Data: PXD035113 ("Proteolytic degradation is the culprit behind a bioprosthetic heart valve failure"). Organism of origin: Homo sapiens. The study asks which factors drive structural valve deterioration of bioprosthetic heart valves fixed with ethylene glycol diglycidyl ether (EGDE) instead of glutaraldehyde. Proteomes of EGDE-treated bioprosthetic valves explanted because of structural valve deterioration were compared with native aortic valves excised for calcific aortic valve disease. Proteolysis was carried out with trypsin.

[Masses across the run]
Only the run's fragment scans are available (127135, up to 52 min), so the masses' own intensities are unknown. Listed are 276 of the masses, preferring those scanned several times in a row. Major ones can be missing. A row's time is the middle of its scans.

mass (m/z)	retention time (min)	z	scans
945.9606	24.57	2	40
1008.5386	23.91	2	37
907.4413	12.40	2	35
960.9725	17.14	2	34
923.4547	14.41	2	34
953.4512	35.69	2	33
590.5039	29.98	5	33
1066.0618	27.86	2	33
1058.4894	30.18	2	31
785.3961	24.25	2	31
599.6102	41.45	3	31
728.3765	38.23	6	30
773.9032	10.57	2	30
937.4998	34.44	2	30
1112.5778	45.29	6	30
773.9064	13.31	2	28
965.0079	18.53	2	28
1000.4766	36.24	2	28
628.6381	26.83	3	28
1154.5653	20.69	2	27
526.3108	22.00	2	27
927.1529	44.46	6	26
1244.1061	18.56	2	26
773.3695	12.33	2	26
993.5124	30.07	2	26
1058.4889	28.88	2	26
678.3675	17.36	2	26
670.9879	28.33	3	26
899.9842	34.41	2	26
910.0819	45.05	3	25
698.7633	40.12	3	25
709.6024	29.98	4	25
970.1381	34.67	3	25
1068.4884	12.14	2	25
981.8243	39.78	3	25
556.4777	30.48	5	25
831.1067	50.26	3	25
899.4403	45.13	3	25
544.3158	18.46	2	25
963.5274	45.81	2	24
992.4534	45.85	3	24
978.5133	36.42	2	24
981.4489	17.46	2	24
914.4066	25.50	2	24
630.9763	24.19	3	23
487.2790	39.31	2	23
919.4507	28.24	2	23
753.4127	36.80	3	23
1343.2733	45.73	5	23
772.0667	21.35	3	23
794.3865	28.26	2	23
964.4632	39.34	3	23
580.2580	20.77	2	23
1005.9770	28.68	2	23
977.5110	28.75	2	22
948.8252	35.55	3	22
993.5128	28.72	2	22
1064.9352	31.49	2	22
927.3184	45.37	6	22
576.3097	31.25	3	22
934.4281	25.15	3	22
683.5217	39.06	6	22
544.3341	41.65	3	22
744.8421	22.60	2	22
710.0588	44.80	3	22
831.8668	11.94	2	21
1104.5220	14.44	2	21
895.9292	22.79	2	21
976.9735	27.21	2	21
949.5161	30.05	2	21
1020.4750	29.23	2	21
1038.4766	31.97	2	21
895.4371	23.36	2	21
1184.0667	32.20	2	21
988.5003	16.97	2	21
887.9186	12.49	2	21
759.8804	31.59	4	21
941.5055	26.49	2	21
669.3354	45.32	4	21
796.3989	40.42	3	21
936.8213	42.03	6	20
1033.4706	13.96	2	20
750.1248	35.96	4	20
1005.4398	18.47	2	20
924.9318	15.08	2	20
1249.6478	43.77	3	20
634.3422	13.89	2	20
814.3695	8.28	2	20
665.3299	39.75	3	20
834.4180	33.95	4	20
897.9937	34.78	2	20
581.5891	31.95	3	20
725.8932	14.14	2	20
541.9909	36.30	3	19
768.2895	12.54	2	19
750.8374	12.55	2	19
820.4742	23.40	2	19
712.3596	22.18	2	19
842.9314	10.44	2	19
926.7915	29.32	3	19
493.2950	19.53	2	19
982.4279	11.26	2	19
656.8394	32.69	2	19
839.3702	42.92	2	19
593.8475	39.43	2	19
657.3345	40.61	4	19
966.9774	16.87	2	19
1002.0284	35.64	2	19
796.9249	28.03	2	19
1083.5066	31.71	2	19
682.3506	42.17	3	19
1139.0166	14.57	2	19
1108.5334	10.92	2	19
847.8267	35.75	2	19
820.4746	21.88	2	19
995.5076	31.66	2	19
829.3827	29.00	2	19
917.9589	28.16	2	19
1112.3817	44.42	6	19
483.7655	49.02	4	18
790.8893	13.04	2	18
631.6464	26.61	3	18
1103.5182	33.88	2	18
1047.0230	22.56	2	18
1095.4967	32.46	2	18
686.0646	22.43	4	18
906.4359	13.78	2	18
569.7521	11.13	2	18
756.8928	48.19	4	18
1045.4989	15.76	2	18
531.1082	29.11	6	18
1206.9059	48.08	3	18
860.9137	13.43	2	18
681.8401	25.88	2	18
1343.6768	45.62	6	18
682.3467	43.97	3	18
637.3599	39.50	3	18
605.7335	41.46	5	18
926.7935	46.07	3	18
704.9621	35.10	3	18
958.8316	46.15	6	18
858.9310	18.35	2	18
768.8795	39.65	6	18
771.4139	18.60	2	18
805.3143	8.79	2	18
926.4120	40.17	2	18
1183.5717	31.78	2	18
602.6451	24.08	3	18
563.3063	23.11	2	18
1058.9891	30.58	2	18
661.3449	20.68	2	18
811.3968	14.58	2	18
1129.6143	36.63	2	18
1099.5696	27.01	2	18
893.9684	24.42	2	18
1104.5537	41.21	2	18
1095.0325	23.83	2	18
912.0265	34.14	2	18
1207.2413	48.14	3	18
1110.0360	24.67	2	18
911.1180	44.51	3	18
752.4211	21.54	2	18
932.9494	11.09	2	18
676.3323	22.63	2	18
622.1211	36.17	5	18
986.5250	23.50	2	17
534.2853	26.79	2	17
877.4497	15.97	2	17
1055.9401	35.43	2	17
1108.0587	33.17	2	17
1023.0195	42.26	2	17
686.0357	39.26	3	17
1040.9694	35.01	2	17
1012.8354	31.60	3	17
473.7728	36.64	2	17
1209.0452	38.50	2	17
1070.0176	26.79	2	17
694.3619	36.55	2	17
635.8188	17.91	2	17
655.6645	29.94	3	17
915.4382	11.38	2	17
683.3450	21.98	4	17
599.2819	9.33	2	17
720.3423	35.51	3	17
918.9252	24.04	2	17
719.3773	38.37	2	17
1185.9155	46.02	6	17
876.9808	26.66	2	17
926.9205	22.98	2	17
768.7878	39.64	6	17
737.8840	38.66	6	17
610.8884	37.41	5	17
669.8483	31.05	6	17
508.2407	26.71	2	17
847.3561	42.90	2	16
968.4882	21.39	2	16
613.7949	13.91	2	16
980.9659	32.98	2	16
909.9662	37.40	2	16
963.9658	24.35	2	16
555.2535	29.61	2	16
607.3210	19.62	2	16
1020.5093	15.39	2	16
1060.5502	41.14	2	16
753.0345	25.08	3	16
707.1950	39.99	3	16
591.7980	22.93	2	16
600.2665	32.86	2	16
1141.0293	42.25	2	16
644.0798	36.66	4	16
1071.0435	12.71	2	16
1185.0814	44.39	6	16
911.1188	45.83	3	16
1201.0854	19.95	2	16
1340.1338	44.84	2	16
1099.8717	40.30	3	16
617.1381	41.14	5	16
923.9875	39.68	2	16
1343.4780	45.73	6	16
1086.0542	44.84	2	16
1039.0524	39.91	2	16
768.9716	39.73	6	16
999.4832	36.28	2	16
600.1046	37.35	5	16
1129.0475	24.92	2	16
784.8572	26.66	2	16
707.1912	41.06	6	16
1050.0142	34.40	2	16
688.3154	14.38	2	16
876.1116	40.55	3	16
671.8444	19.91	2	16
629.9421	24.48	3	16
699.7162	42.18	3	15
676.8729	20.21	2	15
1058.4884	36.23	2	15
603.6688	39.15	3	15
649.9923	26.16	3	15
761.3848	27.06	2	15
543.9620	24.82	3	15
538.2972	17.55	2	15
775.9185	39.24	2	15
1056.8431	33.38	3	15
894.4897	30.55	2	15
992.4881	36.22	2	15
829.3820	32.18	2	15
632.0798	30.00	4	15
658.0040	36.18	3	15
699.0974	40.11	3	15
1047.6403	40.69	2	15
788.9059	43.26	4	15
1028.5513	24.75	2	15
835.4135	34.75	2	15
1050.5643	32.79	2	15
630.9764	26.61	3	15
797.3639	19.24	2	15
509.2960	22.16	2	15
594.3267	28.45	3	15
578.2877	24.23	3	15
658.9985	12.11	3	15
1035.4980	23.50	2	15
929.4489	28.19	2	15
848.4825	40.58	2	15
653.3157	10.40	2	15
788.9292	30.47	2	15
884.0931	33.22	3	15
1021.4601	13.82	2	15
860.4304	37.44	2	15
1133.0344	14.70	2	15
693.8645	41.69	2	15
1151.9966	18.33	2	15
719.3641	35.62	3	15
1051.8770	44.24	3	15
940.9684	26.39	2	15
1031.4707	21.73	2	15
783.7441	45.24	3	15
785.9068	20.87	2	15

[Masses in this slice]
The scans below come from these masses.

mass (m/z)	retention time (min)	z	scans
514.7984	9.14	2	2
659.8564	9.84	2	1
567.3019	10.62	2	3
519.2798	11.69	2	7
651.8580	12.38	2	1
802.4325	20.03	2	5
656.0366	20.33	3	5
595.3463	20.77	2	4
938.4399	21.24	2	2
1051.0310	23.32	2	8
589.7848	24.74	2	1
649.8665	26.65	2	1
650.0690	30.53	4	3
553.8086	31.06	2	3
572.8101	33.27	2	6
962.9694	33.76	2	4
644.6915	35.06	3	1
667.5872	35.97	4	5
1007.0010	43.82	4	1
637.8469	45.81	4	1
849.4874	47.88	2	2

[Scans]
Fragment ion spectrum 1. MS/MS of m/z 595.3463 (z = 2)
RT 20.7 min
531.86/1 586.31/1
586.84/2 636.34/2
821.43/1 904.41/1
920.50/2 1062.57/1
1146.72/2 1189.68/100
Proposed sequence: LRGGGIFSNLR
Confidence: about even, 60%
Ion assignments:
586.84,precursor-NH3(2+)
636.34,y5
920.50,y9
1189.68,precursor

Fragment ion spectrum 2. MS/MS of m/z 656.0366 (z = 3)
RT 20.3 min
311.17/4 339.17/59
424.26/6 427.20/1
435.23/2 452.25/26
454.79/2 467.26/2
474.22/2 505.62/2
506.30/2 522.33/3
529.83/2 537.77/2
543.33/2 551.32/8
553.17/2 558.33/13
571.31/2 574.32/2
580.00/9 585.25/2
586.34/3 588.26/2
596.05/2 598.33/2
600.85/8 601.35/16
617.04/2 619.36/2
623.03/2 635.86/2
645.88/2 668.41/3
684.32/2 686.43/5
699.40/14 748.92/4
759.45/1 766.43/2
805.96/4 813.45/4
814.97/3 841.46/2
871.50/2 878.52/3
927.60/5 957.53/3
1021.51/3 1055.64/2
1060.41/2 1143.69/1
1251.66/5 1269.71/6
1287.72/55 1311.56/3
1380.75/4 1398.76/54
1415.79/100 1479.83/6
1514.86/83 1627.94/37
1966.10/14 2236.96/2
Proposed sequence: QVQLVQSGGGVVQPGRSLR isolated at M+1
Confidence: less likely, 10%
Close rivals: Q[Deamidated]VQLVQSGGGVVQPGRSLR [less likely, 5%]; QVQ[Deamidated]LVQSGGGVVQPGRSLR [less likely, 5%]
Ion assignments for the leading candidate:
339.17,b3-NH3
424.26,internal-VVQP
452.25,b4-NH3
506.30,y9(2+)
551.32,b5-NH3
699.40,y14(2+)
748.92,y15(2+)
1269.71,y13
1380.75,y14-NH3
1479.83,y15-NH3

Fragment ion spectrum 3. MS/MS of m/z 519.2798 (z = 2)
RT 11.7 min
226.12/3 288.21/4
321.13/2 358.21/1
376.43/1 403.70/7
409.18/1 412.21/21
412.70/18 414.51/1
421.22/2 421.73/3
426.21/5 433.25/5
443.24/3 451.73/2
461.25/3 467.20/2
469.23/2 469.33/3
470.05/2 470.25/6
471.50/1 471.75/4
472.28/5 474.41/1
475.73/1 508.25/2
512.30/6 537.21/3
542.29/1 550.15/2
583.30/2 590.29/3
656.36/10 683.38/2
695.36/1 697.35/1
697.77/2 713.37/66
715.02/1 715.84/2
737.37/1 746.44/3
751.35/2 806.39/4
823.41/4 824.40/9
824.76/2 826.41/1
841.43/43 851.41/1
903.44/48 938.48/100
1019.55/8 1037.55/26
Proposed sequence: VPQGGSHSLR
Confidence: almost certain, 99%
Ion assignments:
226.12,internal-PQ
288.21,y2
358.21,y3-NH3
412.21,y8-H2O(2+)
412.70,y8-NH3(2+)
421.22,y8(2+)
508.25,b6-H2O
512.30,y4
656.36,y6
695.36,y7-H2O
713.37,y7
823.41,y8-H2O
824.40,y8-NH3
841.43,y8
938.48,y9
1037.55,precursor

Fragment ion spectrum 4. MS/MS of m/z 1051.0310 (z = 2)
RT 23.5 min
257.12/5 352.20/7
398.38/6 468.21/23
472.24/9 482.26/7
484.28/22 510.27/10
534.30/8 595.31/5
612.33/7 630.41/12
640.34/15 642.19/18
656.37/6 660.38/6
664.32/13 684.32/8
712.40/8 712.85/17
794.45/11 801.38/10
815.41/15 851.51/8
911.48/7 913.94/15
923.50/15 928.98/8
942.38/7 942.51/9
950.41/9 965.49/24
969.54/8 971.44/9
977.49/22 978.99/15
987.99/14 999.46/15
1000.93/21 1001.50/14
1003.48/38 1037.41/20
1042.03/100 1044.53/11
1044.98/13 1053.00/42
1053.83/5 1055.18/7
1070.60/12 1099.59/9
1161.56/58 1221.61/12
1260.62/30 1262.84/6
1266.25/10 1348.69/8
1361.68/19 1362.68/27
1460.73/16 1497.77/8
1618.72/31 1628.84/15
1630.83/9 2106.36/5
Proposed sequence: QQLLEQTVSASDADQQALR
Confidence: more likely than not, 80%
Ion assignments:
257.12,b2
352.20,b3-H2O
472.24,internal-LEQT
484.28,internal-QLLE
595.31,b5-NH3
612.33,b5
801.38,y15-NH3(2+)
923.50,b8-NH3
1003.48,y9
1042.03,precursor-H2O(2+)
1161.56,y11
1260.62,y12
1361.68,y13
1362.68,y13 M+1

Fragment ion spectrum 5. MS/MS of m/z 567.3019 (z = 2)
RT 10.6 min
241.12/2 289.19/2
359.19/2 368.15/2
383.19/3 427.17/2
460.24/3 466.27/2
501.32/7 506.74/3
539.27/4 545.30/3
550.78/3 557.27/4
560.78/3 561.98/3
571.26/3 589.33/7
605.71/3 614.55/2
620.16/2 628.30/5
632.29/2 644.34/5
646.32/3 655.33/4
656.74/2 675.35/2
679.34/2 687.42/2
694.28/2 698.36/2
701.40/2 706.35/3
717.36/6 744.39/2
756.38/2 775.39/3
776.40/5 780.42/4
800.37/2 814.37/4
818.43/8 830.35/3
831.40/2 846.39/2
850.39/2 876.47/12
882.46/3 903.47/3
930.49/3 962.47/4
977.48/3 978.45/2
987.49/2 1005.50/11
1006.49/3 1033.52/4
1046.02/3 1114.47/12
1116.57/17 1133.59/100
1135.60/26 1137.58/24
Proposed sequence: KETWTANVGK
Confidence: highly likely, 90%
Ion assignments:
359.19,b3
589.33,y6
628.30,b5-H2O
646.32,b5
717.36,b6
814.37,b7-NH3
831.40,b7
876.47,y8
987.49,b9
1005.50,y9

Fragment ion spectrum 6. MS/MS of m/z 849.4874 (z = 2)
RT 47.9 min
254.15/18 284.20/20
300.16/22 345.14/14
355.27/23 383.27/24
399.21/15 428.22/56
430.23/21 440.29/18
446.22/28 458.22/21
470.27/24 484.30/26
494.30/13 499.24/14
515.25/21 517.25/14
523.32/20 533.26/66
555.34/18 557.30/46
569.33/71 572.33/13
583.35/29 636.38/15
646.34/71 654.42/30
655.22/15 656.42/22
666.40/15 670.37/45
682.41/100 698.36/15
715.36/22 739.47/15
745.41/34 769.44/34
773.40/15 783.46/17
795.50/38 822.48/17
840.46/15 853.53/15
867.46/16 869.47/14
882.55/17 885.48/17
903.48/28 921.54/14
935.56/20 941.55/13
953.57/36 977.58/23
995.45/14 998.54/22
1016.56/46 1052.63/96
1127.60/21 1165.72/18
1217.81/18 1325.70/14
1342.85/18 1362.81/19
Proposed sequence: GLLVGEILSAVLSQEGI
Confidence: almost certain, 99%
Ion assignments:
284.20,b3
300.16,y3-H2O
345.14,internal-SQE
383.27,b4
440.29,b5
446.22,y4
458.22,internal-LSQE
515.25,y5-H2O
533.26,y5
569.33,b6
646.34,y6
654.42,a7
682.41,b7
745.41,y7
795.50,b8
882.55,b9
885.48,y9-H2O
903.48,y9
935.56,b10-H2O
953.57,b10
998.54,y10-H2O
1016.56,y10
1052.63,b11
1165.72,b12
1362.81,b14-H2O

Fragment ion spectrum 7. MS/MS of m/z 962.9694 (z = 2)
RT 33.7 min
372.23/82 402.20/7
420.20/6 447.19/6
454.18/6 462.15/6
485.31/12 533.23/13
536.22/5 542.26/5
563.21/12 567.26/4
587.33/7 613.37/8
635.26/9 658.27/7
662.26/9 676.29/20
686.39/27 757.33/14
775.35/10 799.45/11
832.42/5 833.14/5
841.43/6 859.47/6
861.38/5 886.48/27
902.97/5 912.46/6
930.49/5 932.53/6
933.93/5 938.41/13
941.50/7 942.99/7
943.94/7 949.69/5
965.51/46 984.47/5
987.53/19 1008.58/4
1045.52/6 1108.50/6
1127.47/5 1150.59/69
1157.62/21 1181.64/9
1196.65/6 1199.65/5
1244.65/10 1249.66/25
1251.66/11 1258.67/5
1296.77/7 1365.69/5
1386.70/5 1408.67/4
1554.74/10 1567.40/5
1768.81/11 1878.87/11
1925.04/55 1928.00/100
Proposed sequence: ELC[Carbamidomethyl]C[Carbamidomethyl]LVYTSWQIPQK
Confidence: almost certain, 99%
Ion assignments:
372.23,y3
485.31,y4
613.37,y5
658.27,b5-H2O
676.29,b5
757.33,b6-H2O
775.35,b6
799.45,y6
886.48,y7
938.41,b7
987.53,y8
1150.59,y9
1249.66,y10

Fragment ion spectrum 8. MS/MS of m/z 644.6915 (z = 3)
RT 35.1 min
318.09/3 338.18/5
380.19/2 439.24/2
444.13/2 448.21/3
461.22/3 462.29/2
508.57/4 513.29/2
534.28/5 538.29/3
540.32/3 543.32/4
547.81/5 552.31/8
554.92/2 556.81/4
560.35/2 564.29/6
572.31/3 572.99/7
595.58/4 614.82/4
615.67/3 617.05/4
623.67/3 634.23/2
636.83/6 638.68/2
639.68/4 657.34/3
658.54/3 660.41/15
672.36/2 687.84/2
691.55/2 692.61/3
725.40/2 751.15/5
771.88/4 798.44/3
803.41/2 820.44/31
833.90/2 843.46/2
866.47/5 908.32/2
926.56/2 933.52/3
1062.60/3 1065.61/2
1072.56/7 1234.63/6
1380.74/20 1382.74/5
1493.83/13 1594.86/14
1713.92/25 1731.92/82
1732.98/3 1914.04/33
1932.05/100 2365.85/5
Proposed sequence: unidentified

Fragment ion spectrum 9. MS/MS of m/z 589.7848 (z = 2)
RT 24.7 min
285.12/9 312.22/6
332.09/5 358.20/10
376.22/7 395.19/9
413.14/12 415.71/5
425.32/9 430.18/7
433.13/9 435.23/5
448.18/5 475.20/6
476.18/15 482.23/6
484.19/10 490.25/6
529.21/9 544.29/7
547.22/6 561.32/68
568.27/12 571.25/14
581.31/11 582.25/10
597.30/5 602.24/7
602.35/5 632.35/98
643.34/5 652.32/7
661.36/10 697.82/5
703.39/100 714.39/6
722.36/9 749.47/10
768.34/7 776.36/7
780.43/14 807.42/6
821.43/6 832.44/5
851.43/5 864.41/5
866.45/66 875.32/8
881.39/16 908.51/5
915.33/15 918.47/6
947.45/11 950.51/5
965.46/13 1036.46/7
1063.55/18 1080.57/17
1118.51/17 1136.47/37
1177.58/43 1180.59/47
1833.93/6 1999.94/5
Proposed sequence: ADGS[Dehydrated]YAAWLSR
Confidence: less likely, 20%
Close rivals: AD[Dehydrated]GSYAAWLSR [less likely, 20%]
Ion assignments for the leading candidate:
448.18,a5
476.18,b5
529.21,b6-H2O
544.29,y4-NH3
547.22,b6
561.32,y4
632.35,y5
703.39,y6
866.45,y7

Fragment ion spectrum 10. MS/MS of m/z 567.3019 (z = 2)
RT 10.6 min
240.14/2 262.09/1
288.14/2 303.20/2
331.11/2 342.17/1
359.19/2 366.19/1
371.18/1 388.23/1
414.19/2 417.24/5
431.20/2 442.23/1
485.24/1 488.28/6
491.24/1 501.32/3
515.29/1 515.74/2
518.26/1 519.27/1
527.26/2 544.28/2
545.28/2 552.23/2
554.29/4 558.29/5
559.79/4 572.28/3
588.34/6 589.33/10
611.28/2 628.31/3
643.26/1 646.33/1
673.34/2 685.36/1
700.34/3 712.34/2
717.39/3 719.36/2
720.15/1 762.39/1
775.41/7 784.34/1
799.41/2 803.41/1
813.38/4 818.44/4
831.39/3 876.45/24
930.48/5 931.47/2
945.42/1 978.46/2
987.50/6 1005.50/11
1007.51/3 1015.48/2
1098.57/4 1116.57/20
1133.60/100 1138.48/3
The same precursor as scan 5 and at about the same time. Recurring here: that scan's b3, b7, b9, y6, y8 and y9.
Proposed sequence: KETWTANVGK
Confidence: almost certain, 99%
Ion assignments:
240.14,b2-H2O
303.20,y3
342.17,b3-NH3
359.19,b3
417.24,y4
485.24,b9-H2O(2+)
488.28,y5
527.26,b4-H2O
558.29,precursor-H2O(2+)
589.33,y6
628.31,b5-H2O
775.41,y7
803.41,a7
813.38,b7-H2O
831.39,b7
876.45,y8
930.48,b8
987.50,b9
1005.50,y9
1133.60,precursor

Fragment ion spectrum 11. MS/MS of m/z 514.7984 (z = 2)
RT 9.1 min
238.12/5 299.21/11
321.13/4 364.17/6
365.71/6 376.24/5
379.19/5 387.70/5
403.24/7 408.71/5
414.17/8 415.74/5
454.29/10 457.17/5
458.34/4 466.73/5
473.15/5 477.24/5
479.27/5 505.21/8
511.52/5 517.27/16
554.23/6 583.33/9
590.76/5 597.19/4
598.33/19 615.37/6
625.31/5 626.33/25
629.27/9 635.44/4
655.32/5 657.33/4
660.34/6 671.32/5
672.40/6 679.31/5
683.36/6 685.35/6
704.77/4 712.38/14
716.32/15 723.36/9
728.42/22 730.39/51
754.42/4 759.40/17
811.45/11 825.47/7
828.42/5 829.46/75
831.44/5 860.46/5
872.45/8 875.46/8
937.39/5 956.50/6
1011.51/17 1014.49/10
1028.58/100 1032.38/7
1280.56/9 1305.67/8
Proposed sequence: AKVFEHIGK
Confidence: almost certain, 99%
Ion assignments:
299.21,b3
479.27,y8(2+)
583.33,y5
712.38,b6
730.39,y6
811.45,y7-H2O
825.47,b7
829.46,y7

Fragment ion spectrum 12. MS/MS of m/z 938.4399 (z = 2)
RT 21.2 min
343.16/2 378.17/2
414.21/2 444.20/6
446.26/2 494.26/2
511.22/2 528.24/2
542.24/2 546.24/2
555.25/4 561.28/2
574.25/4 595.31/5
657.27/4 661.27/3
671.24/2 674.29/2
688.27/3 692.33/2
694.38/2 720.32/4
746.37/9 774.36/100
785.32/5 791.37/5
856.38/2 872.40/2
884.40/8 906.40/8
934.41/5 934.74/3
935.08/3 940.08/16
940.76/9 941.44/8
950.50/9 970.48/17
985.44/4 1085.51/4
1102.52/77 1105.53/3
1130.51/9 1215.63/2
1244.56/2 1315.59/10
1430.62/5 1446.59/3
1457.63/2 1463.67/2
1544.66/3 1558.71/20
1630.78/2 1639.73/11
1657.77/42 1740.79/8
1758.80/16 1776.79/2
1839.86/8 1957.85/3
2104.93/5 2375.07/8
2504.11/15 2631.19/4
Proposed sequence: RQEC[Carbamidomethyl]SIPVC[Carbamidomethyl]GQDQVTV
Confidence: almost certain, 99%
Ion assignments:
343.16,internal-DQV
414.21,b3
446.26,y4
542.24,internal-PVC[Carbamidomethyl]GQ
561.28,y5
574.25,b4
657.27,internal-PVC[Carbamidomethyl]GQD
661.27,b5
746.37,y7
774.36,b6
906.40,y8
970.48,b8
1085.51,y10-NH3
1102.52,y10
1130.51,b9
1315.59,b11
1430.62,b12
1639.73,b14-H2O
1657.77,b14
1740.79,b15-H2O
1758.80,b15

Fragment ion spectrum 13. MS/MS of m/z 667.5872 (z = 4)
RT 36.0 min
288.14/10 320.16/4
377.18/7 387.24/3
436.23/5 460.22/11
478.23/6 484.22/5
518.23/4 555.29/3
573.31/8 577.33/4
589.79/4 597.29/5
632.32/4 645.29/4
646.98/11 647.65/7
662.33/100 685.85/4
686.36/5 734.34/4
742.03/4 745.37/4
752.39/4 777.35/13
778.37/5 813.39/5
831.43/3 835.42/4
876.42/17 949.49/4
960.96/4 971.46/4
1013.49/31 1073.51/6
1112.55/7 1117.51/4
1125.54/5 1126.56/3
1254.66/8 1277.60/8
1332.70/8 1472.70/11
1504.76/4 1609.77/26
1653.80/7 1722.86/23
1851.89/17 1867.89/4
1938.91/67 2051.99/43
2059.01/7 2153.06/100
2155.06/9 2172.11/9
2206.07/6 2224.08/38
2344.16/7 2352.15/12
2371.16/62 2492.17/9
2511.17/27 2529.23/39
Proposed sequence: unassigned

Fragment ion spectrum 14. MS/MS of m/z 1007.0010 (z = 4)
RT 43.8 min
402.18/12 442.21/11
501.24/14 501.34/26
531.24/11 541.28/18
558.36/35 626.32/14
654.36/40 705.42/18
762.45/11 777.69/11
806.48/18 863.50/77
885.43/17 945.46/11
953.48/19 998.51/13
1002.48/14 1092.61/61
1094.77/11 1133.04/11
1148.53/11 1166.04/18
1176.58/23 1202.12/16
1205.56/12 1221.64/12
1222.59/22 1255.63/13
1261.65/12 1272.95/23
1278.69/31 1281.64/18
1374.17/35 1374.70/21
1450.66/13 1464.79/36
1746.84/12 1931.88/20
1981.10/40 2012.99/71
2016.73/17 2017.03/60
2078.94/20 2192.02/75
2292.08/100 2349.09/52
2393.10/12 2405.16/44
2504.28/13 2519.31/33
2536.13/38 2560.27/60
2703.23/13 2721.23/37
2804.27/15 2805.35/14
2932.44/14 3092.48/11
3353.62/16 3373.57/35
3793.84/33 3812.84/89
Proposed sequence: VIPAC[Carbamidomethyl]LPSPNYVVADRTEC[Carbamidomethyl]FITGWGETQGTFGAGLLK
Confidence: highly likely, 90%
Ion assignments:
402.18,internal-TGWG
442.21,internal-IPAC[Carbamidomethyl]
501.34,y5
541.28,b5
558.36,y6
654.36,b6
705.42,y7
806.48,y8
863.50,y9
1092.61,y11
1221.64,y12
1261.65,y13-NH3
1278.69,y13
1374.17,b24(2+)
2504.28,b22
3353.62,y31-H2O
3812.84,y35

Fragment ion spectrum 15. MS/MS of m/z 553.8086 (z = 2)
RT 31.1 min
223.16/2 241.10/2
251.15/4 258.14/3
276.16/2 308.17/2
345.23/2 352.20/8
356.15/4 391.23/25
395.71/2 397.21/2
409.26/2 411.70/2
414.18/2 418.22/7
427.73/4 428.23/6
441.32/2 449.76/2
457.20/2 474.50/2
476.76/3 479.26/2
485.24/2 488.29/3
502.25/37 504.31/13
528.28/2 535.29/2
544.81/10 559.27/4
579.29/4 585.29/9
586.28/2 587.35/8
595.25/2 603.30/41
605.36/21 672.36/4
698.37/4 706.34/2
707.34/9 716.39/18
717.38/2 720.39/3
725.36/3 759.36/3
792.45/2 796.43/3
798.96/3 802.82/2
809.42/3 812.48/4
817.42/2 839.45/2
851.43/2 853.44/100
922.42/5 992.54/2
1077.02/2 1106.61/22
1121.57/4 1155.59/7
Proposed sequence: no peptide assigned

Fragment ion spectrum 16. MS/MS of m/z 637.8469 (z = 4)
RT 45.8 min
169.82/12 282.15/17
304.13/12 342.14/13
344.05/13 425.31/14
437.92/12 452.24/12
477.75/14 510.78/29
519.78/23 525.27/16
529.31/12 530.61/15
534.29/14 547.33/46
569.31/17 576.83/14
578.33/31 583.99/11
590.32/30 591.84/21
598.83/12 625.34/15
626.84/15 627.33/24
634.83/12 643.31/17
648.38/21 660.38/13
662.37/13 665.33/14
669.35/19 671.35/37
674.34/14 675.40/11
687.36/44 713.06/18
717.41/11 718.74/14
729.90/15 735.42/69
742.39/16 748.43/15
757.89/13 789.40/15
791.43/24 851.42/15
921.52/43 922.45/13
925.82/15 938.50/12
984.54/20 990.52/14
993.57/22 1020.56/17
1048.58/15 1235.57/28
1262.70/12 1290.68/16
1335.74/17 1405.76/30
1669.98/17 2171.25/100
Proposed sequence: EFTPAVHASLDKFLASVSTVLTSK
Confidence: about even, 60%
Ion assignments:
627.33,b6-H2O
648.38,y6
717.41,y7-H2O
735.42,y7
748.43,y14(2+)
921.52,y9
922.45,b9-H2O

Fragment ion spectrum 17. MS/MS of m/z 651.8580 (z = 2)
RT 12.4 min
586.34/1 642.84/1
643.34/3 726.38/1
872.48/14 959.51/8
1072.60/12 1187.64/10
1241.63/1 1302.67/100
Proposed sequence: MVLSPADKTNVK
Confidence: highly likely, 90%
Ion assignments:
586.34,y11(2+)
642.84,precursor-H2O(2+)
643.34,precursor-NH3(2+)
872.48,y8
959.51,y9
1072.60,y10

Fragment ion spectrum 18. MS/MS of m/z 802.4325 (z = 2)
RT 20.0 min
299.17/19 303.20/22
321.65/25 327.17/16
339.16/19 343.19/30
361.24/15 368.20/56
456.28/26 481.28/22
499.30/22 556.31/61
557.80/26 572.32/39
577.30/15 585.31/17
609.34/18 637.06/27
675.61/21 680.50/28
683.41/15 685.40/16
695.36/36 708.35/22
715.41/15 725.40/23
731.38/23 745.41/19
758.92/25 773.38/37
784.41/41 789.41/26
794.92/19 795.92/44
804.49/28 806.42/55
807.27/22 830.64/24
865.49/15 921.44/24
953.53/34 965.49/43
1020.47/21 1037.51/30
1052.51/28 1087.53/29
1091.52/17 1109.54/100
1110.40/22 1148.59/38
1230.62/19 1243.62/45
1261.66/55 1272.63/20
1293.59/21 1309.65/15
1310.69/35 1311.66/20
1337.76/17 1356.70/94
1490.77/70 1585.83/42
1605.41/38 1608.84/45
Proposed sequence: LTQLNLDRC[Carbamidomethyl]ELTK
Confidence: highly likely, 90%
Ion assignments:
361.24,y3
456.28,b4
683.41,b6
695.36,y11(2+)
806.42,y6
921.44,y7
1148.59,y9
1243.62,b10
1261.66,y10
1356.70,b11
1490.77,y12

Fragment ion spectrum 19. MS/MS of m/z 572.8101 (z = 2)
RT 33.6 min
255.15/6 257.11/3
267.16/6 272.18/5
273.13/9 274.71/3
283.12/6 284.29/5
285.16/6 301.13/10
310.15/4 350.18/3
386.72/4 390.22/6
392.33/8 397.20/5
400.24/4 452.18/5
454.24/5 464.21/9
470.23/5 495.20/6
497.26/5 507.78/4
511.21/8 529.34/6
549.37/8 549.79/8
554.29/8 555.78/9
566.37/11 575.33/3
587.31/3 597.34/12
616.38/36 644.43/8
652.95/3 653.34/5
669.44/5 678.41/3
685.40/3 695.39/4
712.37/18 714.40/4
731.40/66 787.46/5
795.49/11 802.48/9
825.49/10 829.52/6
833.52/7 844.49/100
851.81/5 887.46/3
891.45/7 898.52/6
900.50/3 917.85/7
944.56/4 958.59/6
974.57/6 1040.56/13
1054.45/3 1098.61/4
Proposed sequence: NWIDSIIQR
Confidence: highly likely, 95%
Ion assignments:
273.13,a2
283.12,b2-H2O
301.13,b2
529.34,y4
616.38,y5
731.40,y6
844.49,y7

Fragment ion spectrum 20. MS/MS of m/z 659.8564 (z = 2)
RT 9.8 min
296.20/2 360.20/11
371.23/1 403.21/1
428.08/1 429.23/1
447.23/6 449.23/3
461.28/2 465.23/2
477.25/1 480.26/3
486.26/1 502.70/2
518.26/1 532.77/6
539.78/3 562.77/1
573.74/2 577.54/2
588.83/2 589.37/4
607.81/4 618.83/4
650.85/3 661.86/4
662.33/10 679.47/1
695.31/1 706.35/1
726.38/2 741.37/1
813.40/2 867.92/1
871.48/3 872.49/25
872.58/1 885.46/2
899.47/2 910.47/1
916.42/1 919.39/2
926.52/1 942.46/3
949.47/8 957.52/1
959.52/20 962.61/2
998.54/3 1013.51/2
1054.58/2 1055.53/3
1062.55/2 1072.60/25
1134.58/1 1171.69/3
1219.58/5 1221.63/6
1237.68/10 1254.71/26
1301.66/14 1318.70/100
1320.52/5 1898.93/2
Against scan 17, this peptide measures about 16.00 Da heavier. Recurring here: scan 17's y8, y9 and y10.
Proposed sequence: M[Oxidation]VLSPADKTNVK
Confidence: highly likely, 90%
Ion assignments:
296.20,b3-CH4SO
360.20,b3
447.23,b4
480.26,y9(2+)
589.37,y5
650.85,precursor-H2O(2+)
872.49,y8
942.46,b9-NH3
959.52,y9
1072.60,y10
1318.70,precursor

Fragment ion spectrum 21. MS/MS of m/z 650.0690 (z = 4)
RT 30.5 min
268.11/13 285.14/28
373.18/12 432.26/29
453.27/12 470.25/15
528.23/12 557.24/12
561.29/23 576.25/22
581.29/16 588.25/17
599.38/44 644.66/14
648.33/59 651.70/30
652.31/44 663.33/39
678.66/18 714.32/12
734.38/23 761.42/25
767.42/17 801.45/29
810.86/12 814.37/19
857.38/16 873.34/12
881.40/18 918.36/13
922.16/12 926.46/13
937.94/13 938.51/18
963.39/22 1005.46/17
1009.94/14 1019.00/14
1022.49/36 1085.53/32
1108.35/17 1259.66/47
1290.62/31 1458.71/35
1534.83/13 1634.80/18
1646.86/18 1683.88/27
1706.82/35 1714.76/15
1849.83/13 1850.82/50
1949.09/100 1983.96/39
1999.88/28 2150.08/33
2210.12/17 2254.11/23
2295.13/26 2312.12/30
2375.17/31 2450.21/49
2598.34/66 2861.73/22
Proposed sequence: FHYLETGNHWNIFHSDPLIEK
Confidence: more likely than not, 80%
Ion assignments:
285.14,b2
561.29,b4
599.38,y5
648.33,y11-NH3(2+)
801.45,y7
938.51,y8
1019.00,y17(2+)
2150.08,y18
2295.13,y19-H2O
2450.21,y20

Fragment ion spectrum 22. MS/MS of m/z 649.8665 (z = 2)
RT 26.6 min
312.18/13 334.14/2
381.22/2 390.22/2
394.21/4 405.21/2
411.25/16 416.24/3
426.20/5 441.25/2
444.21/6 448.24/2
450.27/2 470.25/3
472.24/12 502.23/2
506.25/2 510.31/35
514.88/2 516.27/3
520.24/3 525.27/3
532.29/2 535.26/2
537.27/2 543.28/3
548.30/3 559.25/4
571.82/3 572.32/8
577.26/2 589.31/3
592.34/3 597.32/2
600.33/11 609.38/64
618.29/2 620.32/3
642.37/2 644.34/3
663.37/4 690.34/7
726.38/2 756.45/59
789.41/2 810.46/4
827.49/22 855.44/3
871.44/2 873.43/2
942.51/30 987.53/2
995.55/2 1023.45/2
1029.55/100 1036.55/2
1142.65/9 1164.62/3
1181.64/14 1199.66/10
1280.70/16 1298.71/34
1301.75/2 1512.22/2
Proposed sequence: VGLSDAFVVVHR
Confidence: almost certain, 99%
Ion assignments:
312.18,y2
334.14,internal-DAF
411.25,y3
472.24,b5
510.31,y4
525.27,b6-H2O
543.28,b6
571.82,y10(2+)
600.33,y11(2+)
609.38,y5
690.34,b7
756.45,y6
789.41,b8
810.46,y7-NH3
827.49,y7
942.51,y8
987.53,b10
1029.55,y9
1142.65,y10
1181.64,y11-H2O
1199.66,y11
1298.71,precursor

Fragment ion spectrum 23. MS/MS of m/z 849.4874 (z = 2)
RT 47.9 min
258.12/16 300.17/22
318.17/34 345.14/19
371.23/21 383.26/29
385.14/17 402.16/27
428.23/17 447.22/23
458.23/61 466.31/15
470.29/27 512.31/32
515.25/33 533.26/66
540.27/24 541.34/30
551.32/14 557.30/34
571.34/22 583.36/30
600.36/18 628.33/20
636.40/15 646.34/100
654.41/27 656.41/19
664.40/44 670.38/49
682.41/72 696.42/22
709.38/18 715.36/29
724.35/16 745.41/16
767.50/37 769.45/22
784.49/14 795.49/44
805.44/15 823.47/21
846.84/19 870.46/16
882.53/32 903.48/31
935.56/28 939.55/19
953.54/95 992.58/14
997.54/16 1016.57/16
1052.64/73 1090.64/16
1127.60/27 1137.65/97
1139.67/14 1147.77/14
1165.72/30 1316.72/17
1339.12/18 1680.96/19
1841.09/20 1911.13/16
Same precursor as scan 6 and at about the same time. Recurring here: that scan's b9, b11, b12, y5, y6, y7, y9 and y10.
Proposed sequence: GLLVGEILSAVLSQEGI
Confidence: almost certain, 99%
Ion assignments:
318.17,y3
345.14,internal-SQE
383.26,b4
402.16,internal-SQEG
458.23,internal-LSQE
515.25,y5-H2O
533.26,y5
551.32,b6-H2O
628.33,y6-H2O
646.34,y6
664.40,b7-H2O
682.41,b7
745.41,y7
767.50,a8
795.49,b8
882.53,b9
903.48,y9
935.56,b10-H2O
1016.57,y10
1052.64,b11
1165.72,b12

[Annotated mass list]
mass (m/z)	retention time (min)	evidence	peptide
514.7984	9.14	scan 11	AKVFEHIGK
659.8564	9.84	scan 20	M[Oxidation]VLSPADKTNVK
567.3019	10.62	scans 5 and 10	KETWTANVGK
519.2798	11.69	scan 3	VPQGGSHSLR
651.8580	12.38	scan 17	MVLSPADKTNVK
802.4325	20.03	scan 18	LTQLNLDRC[Carbamidomethyl]ELTK
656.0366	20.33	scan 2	QVQLVQSGGGVVQPGRSLR isolated at M+1 (only a guess)
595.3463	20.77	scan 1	LRGGGIFSNLR (uncertain)
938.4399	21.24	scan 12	RQEC[Carbamidomethyl]SIPVC[Carbamidomethyl]GQDQVTV
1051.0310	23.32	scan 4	QQLLEQTVSASDADQQALR (uncertain)
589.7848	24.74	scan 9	ADGS[Dehydrated]YAAWLSR (only a guess)
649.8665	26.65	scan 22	VGLSDAFVVVHR
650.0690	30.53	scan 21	FHYLETGNHWNIFHSDPLIEK (uncertain)
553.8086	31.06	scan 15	unknown
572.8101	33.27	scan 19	NWIDSIIQR
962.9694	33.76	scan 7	ELC[Carbamidomethyl]C[Carbamidomethyl]LVYTSWQIPQK
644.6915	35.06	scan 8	unknown
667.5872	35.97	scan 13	unknown
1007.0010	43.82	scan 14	VIPAC[Carbamidomethyl]LPSPNYVVADRTEC[Carbamidomethyl]FITGWGETQGTFGAGLLK
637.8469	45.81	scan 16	EFTPAVHASLDKFLASVSTVLTSK (uncertain)
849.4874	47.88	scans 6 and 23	GLLVGEILSAVLSQEGI